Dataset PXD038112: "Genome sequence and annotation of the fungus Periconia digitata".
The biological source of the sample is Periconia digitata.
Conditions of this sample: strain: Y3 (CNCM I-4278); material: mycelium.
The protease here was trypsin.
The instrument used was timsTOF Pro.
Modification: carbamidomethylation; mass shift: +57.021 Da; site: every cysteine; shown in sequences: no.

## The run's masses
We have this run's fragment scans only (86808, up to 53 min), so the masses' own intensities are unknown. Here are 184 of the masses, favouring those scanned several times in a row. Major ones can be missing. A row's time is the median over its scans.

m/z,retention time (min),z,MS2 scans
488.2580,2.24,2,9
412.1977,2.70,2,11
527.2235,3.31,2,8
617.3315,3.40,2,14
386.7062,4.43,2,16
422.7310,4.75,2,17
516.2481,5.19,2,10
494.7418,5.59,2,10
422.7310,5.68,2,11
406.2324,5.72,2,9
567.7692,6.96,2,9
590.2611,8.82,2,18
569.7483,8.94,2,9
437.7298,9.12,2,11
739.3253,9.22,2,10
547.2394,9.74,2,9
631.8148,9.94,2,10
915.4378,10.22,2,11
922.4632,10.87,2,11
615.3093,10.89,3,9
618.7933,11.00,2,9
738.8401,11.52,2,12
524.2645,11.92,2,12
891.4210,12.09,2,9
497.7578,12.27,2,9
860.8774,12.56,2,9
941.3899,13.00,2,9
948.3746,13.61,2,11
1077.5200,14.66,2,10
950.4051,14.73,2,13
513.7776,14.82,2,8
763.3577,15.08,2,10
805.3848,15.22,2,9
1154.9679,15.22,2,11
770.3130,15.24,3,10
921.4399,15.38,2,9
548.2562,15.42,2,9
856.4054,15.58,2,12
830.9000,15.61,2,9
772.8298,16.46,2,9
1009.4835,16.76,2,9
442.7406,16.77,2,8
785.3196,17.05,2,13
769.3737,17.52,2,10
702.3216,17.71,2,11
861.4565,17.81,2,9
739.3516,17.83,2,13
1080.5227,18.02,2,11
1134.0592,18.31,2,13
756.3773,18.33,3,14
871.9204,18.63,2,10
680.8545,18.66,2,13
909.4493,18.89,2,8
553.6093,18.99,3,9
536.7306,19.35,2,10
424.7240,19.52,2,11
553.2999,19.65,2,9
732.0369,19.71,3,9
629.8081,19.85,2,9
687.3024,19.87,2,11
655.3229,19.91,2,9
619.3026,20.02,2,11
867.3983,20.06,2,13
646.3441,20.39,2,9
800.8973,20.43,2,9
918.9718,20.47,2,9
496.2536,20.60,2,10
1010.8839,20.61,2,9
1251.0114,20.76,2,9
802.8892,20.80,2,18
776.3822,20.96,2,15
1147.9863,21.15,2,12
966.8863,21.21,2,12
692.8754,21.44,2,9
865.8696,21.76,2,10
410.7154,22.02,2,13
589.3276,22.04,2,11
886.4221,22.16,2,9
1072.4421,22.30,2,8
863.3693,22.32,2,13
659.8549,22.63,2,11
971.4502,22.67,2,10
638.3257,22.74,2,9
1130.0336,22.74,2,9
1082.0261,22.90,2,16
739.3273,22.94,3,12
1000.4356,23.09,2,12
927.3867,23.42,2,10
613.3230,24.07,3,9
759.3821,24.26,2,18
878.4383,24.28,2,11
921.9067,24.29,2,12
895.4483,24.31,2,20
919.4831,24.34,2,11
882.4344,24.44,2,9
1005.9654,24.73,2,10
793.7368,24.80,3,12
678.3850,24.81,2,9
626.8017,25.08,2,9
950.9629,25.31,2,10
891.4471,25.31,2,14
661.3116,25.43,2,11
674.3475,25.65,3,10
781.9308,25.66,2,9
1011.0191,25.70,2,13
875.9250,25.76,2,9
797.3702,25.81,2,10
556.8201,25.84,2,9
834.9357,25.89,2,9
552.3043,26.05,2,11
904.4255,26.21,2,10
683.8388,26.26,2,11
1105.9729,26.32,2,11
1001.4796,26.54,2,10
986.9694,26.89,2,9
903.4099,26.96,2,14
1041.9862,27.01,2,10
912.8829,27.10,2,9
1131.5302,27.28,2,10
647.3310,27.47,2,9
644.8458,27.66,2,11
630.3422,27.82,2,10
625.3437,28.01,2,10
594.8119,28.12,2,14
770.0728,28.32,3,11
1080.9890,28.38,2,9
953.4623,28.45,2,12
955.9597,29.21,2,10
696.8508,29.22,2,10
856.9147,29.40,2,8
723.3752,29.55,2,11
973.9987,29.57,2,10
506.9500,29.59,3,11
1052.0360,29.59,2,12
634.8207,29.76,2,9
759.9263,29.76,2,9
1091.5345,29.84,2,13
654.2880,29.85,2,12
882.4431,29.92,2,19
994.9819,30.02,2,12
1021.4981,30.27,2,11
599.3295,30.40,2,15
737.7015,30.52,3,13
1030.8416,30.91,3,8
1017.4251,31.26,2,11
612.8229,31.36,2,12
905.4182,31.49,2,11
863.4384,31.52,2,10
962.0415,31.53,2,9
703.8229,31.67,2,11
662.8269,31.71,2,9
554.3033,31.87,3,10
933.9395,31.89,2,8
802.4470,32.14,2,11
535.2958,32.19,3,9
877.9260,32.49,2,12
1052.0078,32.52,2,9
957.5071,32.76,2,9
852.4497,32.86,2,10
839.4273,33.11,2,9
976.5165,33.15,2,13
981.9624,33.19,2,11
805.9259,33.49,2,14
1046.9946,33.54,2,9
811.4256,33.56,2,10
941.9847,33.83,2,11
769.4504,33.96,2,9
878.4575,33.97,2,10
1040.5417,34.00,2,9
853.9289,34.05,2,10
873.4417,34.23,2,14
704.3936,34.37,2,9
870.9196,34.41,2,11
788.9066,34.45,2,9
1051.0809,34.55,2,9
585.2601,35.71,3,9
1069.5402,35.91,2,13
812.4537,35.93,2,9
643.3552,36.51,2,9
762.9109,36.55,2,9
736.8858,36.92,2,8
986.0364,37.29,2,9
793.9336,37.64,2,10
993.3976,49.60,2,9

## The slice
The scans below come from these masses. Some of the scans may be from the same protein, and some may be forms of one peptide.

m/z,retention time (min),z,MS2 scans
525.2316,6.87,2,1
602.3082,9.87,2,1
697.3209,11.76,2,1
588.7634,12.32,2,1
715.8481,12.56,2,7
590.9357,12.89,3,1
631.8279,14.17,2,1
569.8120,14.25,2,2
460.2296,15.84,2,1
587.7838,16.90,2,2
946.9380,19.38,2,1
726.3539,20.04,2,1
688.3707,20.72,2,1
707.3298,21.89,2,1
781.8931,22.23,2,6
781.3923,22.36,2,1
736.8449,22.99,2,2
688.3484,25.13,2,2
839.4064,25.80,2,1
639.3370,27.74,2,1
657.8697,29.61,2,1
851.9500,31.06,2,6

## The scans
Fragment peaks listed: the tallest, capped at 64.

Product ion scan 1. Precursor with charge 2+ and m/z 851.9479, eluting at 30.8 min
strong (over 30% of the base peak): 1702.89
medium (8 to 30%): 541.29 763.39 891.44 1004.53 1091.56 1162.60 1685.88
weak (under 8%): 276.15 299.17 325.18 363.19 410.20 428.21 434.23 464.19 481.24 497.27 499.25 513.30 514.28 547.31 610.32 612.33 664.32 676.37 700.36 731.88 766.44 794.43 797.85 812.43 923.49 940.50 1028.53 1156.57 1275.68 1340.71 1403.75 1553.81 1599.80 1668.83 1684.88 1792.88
Assignments: internal-GQI at 299.17; y_3 at 363.19; b_4-H2O at 410.20; b_4 at 428.21; y_4 at 434.23; a_5 at 513.30; b_5 at 541.29; y_5 at 547.31; b_6 at 612.33; y_6 at 676.37; y_7 at 763.39; b_8-H2O at 794.43; b_8 at 812.43; y_8 at 891.44; b_9-NH3 at 923.49; b_9 at 940.50; y_9 at 1004.53; y_10 at 1091.56; b_11 at 1156.57; y_11 at 1162.60; y_12 at 1275.68; b_13 at 1340.71; y_13 at 1403.75; prec at 1702.89
Candidate: LEGQIASLQSELASTR
Match probability: 0.99
From: Cell polarity protein (PDIGIT_LOCUS10827, A0A9W4XN58)

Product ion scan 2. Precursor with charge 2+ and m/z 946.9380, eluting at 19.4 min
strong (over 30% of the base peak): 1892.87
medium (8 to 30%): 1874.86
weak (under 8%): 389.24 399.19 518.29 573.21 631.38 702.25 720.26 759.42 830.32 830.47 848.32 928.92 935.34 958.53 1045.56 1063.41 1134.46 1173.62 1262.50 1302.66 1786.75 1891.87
Assignments: y_3 at 389.24; y_4 at 518.29; b_6-H2O at 573.21; y_5 at 631.38; b_7-H2O at 702.25; b_7 at 720.26; y_6 at 759.42; b_8-H2O at 830.32; y_7 at 830.47; b_8 at 848.32; b_9 at 935.34; y_8 at 958.53; y_9 at 1045.56; b_10 at 1063.41; b_11 at 1134.46; y_10 at 1173.62; b_12 at 1262.50; y_11 at 1302.66; prec at 1892.87
Candidate: ESESSAEQSQAQLETLR
Match probability: 0.99
From: Cell polarity protein (PDIGIT_LOCUS10827, A0A9W4XN58)

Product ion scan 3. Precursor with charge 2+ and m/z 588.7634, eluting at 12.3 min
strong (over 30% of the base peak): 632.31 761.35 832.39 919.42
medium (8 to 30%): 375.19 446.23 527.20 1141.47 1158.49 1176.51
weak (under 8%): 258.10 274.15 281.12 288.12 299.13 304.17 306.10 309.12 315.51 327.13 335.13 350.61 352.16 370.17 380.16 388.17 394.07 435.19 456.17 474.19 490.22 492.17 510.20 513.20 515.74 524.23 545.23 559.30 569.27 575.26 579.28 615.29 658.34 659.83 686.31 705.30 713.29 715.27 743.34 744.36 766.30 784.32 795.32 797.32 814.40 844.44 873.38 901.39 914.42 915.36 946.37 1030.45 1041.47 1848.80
Assignments: internal-SAE at 288.12; b_3-H2O at 327.13; y_4 at 446.23; y_9-NH3^2 at 515.74; b_5-H2O at 527.20; b_5 at 545.23; y_5-NH3 at 615.29; y_5 at 632.31; b_6-H2O at 713.29; y_6-H2O at 743.34; y_6 at 761.35; b_7-H2O at 784.32; y_7-H2O at 814.40; y_7 at 832.39; b_8 at 873.38; y_8 at 919.42; y_9-NH3 at 1030.45
Candidate: EQSAEWAAER
Match probability: 0.99
From: Cell polarity protein (PDIGIT_LOCUS10827, A0A9W4XN58)

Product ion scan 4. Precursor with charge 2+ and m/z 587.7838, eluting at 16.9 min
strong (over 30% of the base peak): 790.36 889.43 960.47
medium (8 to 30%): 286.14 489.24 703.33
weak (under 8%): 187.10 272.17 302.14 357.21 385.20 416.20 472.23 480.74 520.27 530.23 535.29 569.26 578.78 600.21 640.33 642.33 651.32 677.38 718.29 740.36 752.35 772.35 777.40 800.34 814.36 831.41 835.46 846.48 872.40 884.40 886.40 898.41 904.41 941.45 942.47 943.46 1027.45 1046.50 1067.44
Assignments: b_3 at 286.14; a_4 at 357.21; b_4 at 385.20; y_9-NH3^2 at 472.23; y_9^2 at 480.74; y_4 at 489.24; b_6-H2O at 569.26; prec-H2O^2 at 578.78; y_6 at 703.33; y_7-H2O at 772.35; y_7 at 790.36; y_8-NH3 at 872.40; y_8 at 889.43; y_9 at 960.47
Candidate: DVAVSDVANER
Match probability: 0.99
From: Cell polarity protein (PDIGIT_LOCUS10827, A0A9W4XN58)

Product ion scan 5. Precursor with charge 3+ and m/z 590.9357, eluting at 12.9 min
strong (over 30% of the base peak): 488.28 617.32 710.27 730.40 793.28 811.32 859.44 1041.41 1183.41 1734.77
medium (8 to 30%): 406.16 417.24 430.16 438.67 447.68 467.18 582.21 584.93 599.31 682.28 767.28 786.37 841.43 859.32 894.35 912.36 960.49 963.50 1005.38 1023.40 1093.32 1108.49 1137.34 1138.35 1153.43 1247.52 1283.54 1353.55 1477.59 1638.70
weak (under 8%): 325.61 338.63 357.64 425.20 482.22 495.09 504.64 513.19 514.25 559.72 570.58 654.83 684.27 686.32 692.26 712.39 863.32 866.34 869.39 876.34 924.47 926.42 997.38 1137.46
Assignments: b_7^2 at 406.16; y_4 at 417.24; b_8-H2O^2 at 447.68; b_4 at 467.18; y_5 at 488.28; b_5 at 582.21; prec-H2O^3 at 584.93; y_6-H2O at 599.31; y_6 at 617.32; a_6 at 682.28; b_6-H2O at 692.26; b_6 at 710.27; y_7-H2O at 712.39; y_7 at 730.40; b_7 at 811.32; y_8-H2O at 841.43; y_8 at 859.44; b_8-H2O at 894.35; b_8 at 912.36; y_9 at 960.49; b_9-H2O at 1023.40; b_9 at 1041.41; b_10-NH3 at 1137.46; b_11 at 1283.54
Candidate: AEHEDQTTELEAAAQK
Match probability: 0.99
From: Cell polarity protein (PDIGIT_LOCUS10827, A0A9W4XN58)

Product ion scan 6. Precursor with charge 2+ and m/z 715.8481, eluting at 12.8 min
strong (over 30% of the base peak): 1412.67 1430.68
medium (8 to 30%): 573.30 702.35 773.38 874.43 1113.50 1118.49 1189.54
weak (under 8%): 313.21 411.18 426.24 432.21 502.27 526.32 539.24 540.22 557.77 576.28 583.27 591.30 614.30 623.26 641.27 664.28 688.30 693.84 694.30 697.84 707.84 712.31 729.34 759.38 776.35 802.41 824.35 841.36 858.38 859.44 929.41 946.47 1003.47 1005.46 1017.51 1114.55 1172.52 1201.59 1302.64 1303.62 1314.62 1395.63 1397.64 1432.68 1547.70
Assignments: b_4-NH3 at 411.18; y_4 at 502.27; b_5-H2O at 539.24; b_5-NH3 at 540.22; y_5 at 573.30; b_6-NH3 at 641.27; y_6 at 702.35; b_7-NH3 at 712.31; b_7 at 729.34; y_7 at 773.38; b_8-NH3 at 841.36; b_8 at 858.38; y_8 at 874.43; b_9 at 929.41; y_9 at 1003.47; y_10 at 1118.49; y_11-NH3 at 1172.52; y_11 at 1189.54; y_12 at 1302.64; prec at 1430.68
Candidate: QLADETAEAAQQR
Match probability: 0.99
From: Cell polarity protein (PDIGIT_LOCUS10827, A0A9W4XN58)
Another precursor seems to contribute: TQSPASGGGYVPPGR [z=2] - y_4 at 426.24; y_9 at 859.44; y_10 at 946.47; b_11 at 1005.46; y_11 at 1017.51; y_12 at 1114.55; y_13 at 1201.59

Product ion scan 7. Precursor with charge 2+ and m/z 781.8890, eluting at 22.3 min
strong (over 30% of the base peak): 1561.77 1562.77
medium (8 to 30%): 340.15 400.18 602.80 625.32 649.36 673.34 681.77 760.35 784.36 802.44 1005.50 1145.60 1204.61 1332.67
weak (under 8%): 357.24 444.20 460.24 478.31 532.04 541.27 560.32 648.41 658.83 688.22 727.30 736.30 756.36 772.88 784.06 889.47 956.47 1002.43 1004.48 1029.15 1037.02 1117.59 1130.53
Assignments: b_5-NH3 at 541.27; y_5 at 560.32; y_11^2 at 602.80; b_7 at 760.35; prec-NH3^2 at 772.88; y_7 at 802.44; y_8 at 889.47; y_9 at 1004.48; y_10 at 1117.59; b_10 at 1130.53; y_11 at 1204.61; y_12 at 1332.67
Candidate: TQQSLDSIEQGVTR via the M+1 peak
Match probability: 0.99
From: Cell polarity protein (PDIGIT_LOCUS10827, A0A9W4XN58)

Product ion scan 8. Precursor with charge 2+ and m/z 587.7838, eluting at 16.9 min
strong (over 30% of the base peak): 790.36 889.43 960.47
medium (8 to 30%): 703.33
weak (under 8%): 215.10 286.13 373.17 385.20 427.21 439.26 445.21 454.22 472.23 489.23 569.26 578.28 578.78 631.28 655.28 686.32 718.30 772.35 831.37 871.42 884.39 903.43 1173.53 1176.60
The same precursor as scan 4 and at about the same time. Shared peaks include that scan's b_3, b_4, y_4, y_6, y_7, y_8 and y_9.
Assignments: b_2 at 215.10; b_3 at 286.13; b_4 at 385.20; b_5-H2O at 454.22; b_5 at 472.23; y_4 at 489.23; b_6-H2O at 569.26; prec-H2O^2 at 578.78; y_6-NH3 at 686.32; y_6 at 703.33; y_7-H2O at 772.35; y_7 at 790.36; b_9 at 871.42; y_8 at 889.43; y_9 at 960.47
Candidate: DVAVSDVANER
Match probability: 0.99
From: Cell polarity protein (PDIGIT_LOCUS10827, A0A9W4XN58)

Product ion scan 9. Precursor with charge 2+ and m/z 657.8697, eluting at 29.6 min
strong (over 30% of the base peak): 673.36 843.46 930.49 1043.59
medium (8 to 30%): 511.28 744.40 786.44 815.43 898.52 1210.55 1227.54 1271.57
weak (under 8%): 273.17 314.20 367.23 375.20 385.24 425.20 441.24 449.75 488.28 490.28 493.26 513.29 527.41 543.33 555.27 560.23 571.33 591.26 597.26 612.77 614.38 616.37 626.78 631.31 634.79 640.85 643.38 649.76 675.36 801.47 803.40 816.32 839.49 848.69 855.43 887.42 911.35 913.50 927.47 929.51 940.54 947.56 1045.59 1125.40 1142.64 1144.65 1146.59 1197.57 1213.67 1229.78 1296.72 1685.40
Assignments: b_4-H2O at 367.23; y_3 at 375.20; b_4 at 385.24; y_4 at 488.28; b_6-H2O at 511.28; y_10-H2O^2 at 513.29; y_6 at 673.36; y_7 at 786.44; y_8 at 843.46; y_9 at 930.49; b_10 at 940.54; y_10 at 1043.59; y_11 at 1142.64; y_12 at 1213.67
Candidate: TAVLSGLGQIAER
Match probability: 0.99
From: Cell polarity protein (PDIGIT_LOCUS10827, A0A9W4XN58)

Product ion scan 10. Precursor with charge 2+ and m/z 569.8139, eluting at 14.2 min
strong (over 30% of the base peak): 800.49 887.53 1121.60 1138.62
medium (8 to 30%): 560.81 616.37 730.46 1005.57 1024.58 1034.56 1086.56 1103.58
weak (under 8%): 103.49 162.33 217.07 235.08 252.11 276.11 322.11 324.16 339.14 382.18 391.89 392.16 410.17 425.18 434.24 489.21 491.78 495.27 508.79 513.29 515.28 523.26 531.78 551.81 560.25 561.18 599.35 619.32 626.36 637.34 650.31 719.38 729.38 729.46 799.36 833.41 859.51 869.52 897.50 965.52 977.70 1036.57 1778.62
Assignments: b_2-NH3 at 235.08; b_2 at 252.11; b_3-NH3 at 322.11; b_3 at 339.14; a_4 at 382.18; b_4-H2O at 392.16; b_4 at 410.17; a_5 at 495.27; b_5 at 523.26; prec-H2O^2 at 560.81; y_5-NH3 at 599.35; y_5 at 616.37; b_6-NH3 at 619.32; y_6 at 729.46; y_7 at 800.49; b_8-H2O at 833.41; y_8-H2O at 869.52; y_8 at 887.53; y_9 at 1024.58; prec at 1138.62
Candidate: NHSAILQSLR
Match probability: 0.99
From: Cell polarity protein (PDIGIT_LOCUS10827, A0A9W4XN58)

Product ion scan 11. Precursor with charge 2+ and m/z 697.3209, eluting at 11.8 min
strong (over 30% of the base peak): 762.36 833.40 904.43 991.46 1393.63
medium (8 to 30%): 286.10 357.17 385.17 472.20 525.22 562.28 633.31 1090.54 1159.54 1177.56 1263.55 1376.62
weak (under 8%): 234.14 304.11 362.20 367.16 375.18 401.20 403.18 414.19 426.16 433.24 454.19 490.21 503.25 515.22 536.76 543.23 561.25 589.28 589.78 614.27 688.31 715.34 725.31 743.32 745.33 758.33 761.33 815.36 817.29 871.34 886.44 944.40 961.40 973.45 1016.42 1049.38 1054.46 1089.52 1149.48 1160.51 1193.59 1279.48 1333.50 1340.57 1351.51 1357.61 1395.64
Assignments: y_2 at 234.14; b_3-H2O at 286.10; b_3 at 304.11; y_3 at 362.20; a_4 at 375.18; b_4-H2O at 385.17; b_4 at 403.18; y_4 at 433.24; b_5-H2O at 472.20; b_5 at 490.21; y_11-H2O^2 at 536.76; b_6-H2O at 543.23; b_6 at 561.25; y_5 at 562.28; y_12^2 at 589.28; b_7-H2O at 614.27; y_6 at 633.31; prec-H2O^2 at 688.31; b_8-H2O at 743.32; y_7-NH3 at 745.33; b_8 at 761.33; y_7 at 762.36; y_8 at 833.40; y_9 at 904.43; b_10 at 961.40; y_10-H2O at 973.45; y_10 at 991.46; y_11 at 1090.54; y_12-H2O at 1159.54; b_12 at 1160.51; y_12 at 1177.56; prec at 1393.63
Candidate: ESSVSAAEAEAQSK
Match probability: 0.99
From: Cell polarity protein (PDIGIT_LOCUS10827, A0A9W4XN58)

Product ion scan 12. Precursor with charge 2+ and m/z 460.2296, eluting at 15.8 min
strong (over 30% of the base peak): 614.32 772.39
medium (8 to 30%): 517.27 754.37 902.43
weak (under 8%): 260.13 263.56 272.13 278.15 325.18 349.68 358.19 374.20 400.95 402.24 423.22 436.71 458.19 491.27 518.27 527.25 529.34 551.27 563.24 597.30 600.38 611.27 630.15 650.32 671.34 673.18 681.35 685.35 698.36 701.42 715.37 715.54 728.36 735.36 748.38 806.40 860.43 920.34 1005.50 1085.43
Assignments: y_2-NH3 at 272.13; a_3 at 278.15; y_6^2 at 358.19; y_3 at 402.24; y_4 at 517.27; y_5-NH3 at 597.30; y_5 at 614.32; y_6 at 715.37; y_7-H2O at 754.37; y_7 at 772.39
Candidate: FGTPDINR
Match probability: 0.99
From: Cell polarity protein (PDIGIT_LOCUS10827, A0A9W4XN58)

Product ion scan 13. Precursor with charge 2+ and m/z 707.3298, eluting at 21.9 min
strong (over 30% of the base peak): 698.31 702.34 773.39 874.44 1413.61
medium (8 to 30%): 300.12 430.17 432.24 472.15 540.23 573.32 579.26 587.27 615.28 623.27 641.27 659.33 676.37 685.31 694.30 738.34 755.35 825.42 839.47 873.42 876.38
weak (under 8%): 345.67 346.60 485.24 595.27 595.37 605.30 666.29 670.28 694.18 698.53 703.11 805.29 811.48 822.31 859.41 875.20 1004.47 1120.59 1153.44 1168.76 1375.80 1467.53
Against scan 6, this peptide measures about 17.04 Da lighter. The peaks in common include scan 6's y_6, y_7 and y_8.
Assignments: y_4-NH3 at 485.24; b_5 at 540.23; y_5 at 573.32; y_11^2 at 595.27; b_6-H2O at 623.27; b_6 at 641.27; b_7-H2O at 694.30; y_6 at 702.34; y_7 at 773.39; y_8 at 874.44
Candidate: (-17.03)-QLADETAEAAQQR
Match probability: 0.90
From: Cell polarity protein (PDIGIT_LOCUS10827, A0A9W4XN58)

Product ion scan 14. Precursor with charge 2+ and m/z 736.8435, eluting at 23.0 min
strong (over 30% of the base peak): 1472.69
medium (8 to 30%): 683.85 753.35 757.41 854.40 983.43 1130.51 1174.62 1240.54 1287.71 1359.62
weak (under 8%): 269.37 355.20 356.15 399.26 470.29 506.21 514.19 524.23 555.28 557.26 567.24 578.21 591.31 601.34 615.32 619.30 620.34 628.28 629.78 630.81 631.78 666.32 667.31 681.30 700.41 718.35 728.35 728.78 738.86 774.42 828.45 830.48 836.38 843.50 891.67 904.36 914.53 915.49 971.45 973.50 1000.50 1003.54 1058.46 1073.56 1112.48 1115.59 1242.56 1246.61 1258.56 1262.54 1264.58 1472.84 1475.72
Assignments: y_4 at 567.24; a_5 at 591.31; b_5 at 619.30; y_10^2 at 629.78; y_5 at 666.32; prec-NH3^2 at 728.35; y_6 at 753.35; y_7-H2O at 836.38; y_7 at 854.40; y_8 at 983.43; y_9-H2O at 1112.48; y_9 at 1130.51; y_10-H2O at 1240.54; y_10 at 1258.56; y_11 at 1359.62; prec at 1472.69
Candidate: LTQFETSVDNYR
Match probability: 0.99
From: Cell polarity protein (PDIGIT_LOCUS10827, A0A9W4XN58)

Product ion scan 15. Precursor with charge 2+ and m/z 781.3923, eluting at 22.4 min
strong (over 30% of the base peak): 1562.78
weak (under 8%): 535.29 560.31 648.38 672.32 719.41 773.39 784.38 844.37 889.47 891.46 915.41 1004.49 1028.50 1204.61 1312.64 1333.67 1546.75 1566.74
Assignments: y_5 at 560.31; y_6-NH3 at 672.32; y_8 at 889.47; y_9 at 1004.49; y_11 at 1204.61
Candidate: TQQSLDSIEQGVTR
Match probability: 0.90
From: Cell polarity protein (PDIGIT_LOCUS10827, A0A9W4XN58)

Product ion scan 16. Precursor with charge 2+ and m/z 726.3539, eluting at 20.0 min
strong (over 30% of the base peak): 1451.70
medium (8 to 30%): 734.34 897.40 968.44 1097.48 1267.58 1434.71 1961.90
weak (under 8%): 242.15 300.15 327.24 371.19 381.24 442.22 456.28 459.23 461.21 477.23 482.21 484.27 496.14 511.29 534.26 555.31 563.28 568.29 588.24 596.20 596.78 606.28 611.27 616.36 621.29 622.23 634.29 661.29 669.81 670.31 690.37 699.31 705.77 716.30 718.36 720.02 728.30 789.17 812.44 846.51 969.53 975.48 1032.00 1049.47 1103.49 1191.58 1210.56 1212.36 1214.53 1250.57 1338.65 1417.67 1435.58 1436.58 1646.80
Assignments: b_3 at 242.15; internal-AGLE at 371.19; a_5 at 456.28; y_4-H2O at 459.23; y_4 at 477.23; b_5 at 484.27; b_6 at 555.31; y_10-H2O^2 at 596.78; y_5 at 606.28; y_11^2 at 634.29; y_12-NH3^2 at 661.29; y_12^2 at 669.81; a_7 at 690.37; b_7 at 718.36; y_6 at 734.34; y_7 at 897.40; y_8 at 968.44; b_9 at 975.48; y_9 at 1097.48; y_10 at 1210.56; y_11-NH3 at 1250.57; y_11 at 1267.58; y_12 at 1338.65; prec at 1451.70
Candidate: IAGLEAYQEQSSR
Match probability: 0.99
From: Cell polarity protein (PDIGIT_LOCUS10827, A0A9W4XN58)

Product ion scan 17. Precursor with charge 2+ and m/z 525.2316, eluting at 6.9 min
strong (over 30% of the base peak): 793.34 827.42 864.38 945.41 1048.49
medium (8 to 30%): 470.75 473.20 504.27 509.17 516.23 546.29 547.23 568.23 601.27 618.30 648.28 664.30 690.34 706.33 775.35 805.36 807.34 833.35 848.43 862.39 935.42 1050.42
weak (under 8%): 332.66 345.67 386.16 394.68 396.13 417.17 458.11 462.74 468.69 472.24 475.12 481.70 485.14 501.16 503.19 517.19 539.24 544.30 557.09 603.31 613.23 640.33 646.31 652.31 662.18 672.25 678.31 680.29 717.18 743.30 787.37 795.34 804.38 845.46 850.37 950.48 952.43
Assignments: y_5^2 at 332.66; b_4 at 386.16; y_4 at 504.27; prec-H2O^2 at 516.23; y_5-H2O at 646.31; y_5 at 664.30; y_6-H2O at 775.35; y_6 at 793.34; y_7 at 864.38; y_8 at 935.42
Candidate: NAAECESLR
Match probability: 0.85
From: Cell polarity protein (PDIGIT_LOCUS10827, A0A9W4XN58)

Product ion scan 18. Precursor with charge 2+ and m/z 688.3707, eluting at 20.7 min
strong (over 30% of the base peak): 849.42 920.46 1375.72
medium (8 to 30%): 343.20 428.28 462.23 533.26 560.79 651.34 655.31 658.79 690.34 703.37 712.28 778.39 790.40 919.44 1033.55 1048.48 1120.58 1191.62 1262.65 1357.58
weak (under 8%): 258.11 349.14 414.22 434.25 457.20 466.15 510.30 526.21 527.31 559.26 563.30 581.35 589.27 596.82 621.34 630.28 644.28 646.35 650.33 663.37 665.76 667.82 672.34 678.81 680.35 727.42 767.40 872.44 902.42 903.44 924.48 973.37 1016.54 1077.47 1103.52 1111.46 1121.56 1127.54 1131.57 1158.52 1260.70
Assignments: b_4 at 343.20; b_6 at 527.31; y_11^2 at 560.79; y_5 at 563.30; y_6 at 650.33; y_7 at 778.39; y_8 at 849.42; y_9-NH3 at 903.44; y_9 at 920.46; b_10-H2O at 924.48; y_10-NH3 at 1016.54; y_10 at 1033.55; y_11 at 1120.58; y_12 at 1191.62; y_13 at 1262.65
Candidate: LAASLAAQSELSSK
Match probability: 0.99
From: Cell polarity protein (PDIGIT_LOCUS10827, A0A9W4XN58)

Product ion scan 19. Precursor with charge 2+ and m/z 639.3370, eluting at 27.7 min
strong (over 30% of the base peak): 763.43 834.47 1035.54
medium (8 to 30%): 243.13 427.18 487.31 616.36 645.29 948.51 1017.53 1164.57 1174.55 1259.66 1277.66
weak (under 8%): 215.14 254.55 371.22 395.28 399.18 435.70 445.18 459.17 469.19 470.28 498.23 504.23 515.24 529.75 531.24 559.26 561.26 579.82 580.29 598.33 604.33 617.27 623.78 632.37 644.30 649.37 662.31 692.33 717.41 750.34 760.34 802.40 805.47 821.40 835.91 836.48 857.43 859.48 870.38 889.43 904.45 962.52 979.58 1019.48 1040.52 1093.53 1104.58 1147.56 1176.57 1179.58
Assignments: a_2 at 215.14; b_2 at 243.13; y_3-NH3 at 371.22; b_4-NH3 at 427.18; y_4 at 487.31; b_5 at 515.24; y_5 at 616.36; b_6-H2O at 644.30; b_6-NH3 at 645.29; b_6 at 662.31; y_6 at 763.43; y_7 at 834.47; y_8 at 948.51; y_9-H2O at 1017.53; y_9 at 1035.54; y_10-NH3 at 1147.56; y_10 at 1164.57; prec at 1277.66
Candidate: LESNAFEVQLK
Match probability: 0.99
From: Cell polarity protein (PDIGIT_LOCUS10827, A0A9W4XN58)

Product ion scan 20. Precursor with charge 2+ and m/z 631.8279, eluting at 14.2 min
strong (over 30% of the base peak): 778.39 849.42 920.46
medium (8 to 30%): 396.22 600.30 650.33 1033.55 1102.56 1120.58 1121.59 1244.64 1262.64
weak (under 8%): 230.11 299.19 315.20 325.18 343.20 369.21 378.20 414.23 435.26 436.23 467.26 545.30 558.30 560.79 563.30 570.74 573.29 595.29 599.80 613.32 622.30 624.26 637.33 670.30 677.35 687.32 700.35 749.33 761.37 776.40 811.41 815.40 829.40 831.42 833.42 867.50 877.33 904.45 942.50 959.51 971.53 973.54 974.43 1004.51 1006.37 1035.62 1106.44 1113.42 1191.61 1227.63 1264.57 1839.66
Relative to scan 18, this peptide measures about 113.09 Da lighter. The peaks in common include that scan's y_6, y_7, y_8, y_9, y_10, y_11, y_11^2 and y_12. Moved by the same mass: scan 18's b_4 to 230.11 (b_3 here), b_6 to 414.23 (b_5 here).
Assignments: b_3 at 230.11; a_4 at 315.20; b_4-H2O at 325.18; b_4 at 343.20; b_5-H2O at 396.22; b_5 at 414.23; b_6-H2O at 467.26; y_5-H2O at 545.30; y_11^2 at 560.79; y_5 at 563.30; b_7 at 613.32; y_6 at 650.33; b_8 at 700.35; y_7-NH3 at 761.37; y_7 at 778.39; b_9 at 829.40; y_8-H2O at 831.42; y_8 at 849.42; y_9 at 920.46; y_10 at 1033.55; y_11-H2O at 1102.56; y_11 at 1120.58; y_11 iso1 at 1121.59; y_12 at 1191.61
Candidate: AASLAAQSELSSK
Match probability: 0.99
From: Cell polarity protein (PDIGIT_LOCUS10827, A0A9W4XN58)

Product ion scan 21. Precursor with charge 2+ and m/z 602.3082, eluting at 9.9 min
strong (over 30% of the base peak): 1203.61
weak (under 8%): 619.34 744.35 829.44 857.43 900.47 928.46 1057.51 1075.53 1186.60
Assignments: b_6 at 744.35; a_7 at 829.44; b_7 at 857.43; b_8 at 928.46; b_9 at 1057.51
Candidate: LRDTEELAEK
Match probability: 0.90
From: Cell polarity protein (PDIGIT_LOCUS10827, A0A9W4XN58)

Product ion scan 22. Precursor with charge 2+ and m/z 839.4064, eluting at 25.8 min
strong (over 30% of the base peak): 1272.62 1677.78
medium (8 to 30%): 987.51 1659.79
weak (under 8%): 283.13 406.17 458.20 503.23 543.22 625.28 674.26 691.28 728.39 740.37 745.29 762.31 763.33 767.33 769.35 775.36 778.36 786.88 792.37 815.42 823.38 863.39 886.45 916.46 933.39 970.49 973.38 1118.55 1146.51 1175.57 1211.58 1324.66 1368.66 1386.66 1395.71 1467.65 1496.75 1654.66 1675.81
Assignments: b_4 at 406.17; internal-PGMAT at 458.20; b_5 at 503.23; b_6-NH3 at 543.22; b_7-NH3 at 674.26; b_7 at 691.28; y_6 at 728.39; b_8-NH3 at 745.29; b_8 at 762.31; y_14^2 at 775.36; y_7 at 815.42; b_9 at 863.39; y_8 at 916.46; b_10-NH3 at 933.39; y_9-NH3 at 970.49; y_9 at 987.51; y_10 at 1118.55; b_12 at 1146.51; y_11 at 1175.57; y_12 at 1272.62; y_13-H2O at 1368.66; y_13 at 1386.66; prec at 1677.78
Candidate: AGYNPGMATSPVLDER
Match probability: 0.90
From: Cell polarity protein (PDIGIT_LOCUS10827, A0A9W4XN58)

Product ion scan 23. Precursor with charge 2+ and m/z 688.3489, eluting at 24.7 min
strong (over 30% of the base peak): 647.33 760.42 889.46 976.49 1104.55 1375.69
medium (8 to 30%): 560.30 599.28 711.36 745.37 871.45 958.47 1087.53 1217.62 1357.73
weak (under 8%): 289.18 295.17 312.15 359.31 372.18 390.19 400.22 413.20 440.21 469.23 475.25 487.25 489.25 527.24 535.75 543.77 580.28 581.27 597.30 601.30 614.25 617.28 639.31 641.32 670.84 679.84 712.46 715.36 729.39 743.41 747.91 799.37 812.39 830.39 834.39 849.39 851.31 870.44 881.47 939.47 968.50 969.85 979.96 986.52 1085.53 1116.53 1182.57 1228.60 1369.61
Assignments: y_3-H2O at 372.18; y_3 at 390.19; b_4 at 400.22; b_5 at 487.25; y_10-H2O^2 at 543.77; y_5 at 560.30; y_6 at 647.33; prec-NH3^2 at 679.84; b_7-H2O at 711.36; y_7 at 760.42; b_8-NH3 at 799.37; y_8-H2O at 871.45; y_8 at 889.46; y_9-H2O at 958.47; b_10-H2O at 968.50; y_9 at 976.49; b_10 at 986.52; y_10-NH3 at 1087.53; y_10 at 1104.55; y_11 at 1217.62; prec at 1375.69
Candidate: ASLQSELSAVQDK
Match probability: 0.99
From: Cell polarity protein (PDIGIT_LOCUS10827, A0A9W4XN58)

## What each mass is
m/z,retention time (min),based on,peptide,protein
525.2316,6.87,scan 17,NAAECESLR,Cell polarity protein (A0A9W4XN58)
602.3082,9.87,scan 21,LRDTEELAEK,Cell polarity protein (A0A9W4XN58)
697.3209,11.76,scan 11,ESSVSAAEAEAQSK,Cell polarity protein (A0A9W4XN58)
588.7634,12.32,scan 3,EQSAEWAAER,Cell polarity protein (A0A9W4XN58)
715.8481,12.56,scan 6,QLADETAEAAQQR,Cell polarity protein (A0A9W4XN58)
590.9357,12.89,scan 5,AEHEDQTTELEAAAQK,Cell polarity protein (A0A9W4XN58)
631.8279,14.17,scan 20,AASLAAQSELSSK,Cell polarity protein (A0A9W4XN58)
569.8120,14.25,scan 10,NHSAILQSLR,Cell polarity protein (A0A9W4XN58)
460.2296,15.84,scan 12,FGTPDINR,Cell polarity protein (A0A9W4XN58)
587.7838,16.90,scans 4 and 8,DVAVSDVANER,Cell polarity protein (A0A9W4XN58)
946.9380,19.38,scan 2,ESESSAEQSQAQLETLR,Cell polarity protein (A0A9W4XN58)
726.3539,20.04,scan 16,IAGLEAYQEQSSR,Cell polarity protein (A0A9W4XN58)
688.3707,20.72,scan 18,LAASLAAQSELSSK,Cell polarity protein (A0A9W4XN58)
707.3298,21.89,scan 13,(-17.03)-QLADETAEAAQQR,Cell polarity protein (A0A9W4XN58)
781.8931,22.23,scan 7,TQQSLDSIEQGVTR via the M+1 peak,Cell polarity protein (A0A9W4XN58)
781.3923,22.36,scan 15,TQQSLDSIEQGVTR,Cell polarity protein (A0A9W4XN58)
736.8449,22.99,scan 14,LTQFETSVDNYR,Cell polarity protein (A0A9W4XN58)
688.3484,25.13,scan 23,ASLQSELSAVQDK,Cell polarity protein (A0A9W4XN58)
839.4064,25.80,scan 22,AGYNPGMATSPVLDER,Cell polarity protein (A0A9W4XN58)
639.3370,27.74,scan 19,LESNAFEVQLK,Cell polarity protein (A0A9W4XN58)
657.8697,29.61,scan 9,TAVLSGLGQIAER,Cell polarity protein (A0A9W4XN58)
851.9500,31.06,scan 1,LEGQIASLQSELASTR,Cell polarity protein (A0A9W4XN58)

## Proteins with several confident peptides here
- Scans 1, 2, 3, 4, 5, 6, 7, 8, 9, 10, 11, 12, 13, 14, 15, 16, 17, 18, 19, 20, 21, 22 and 23: 20 peptides of Cell polarity protein (PDIGIT_LOCUS10827, A0A9W4XN58). These scans cover residues 615-628, 687-702, 799-812, 828-840, 851-859, 871-884, 906-915, 951-976, 986-1009, 1045-1057, 1092-1102, 1131-1138, 1230-1252, 1260-1275, 1287-1303 and 1324-1335 of its 1504 residues.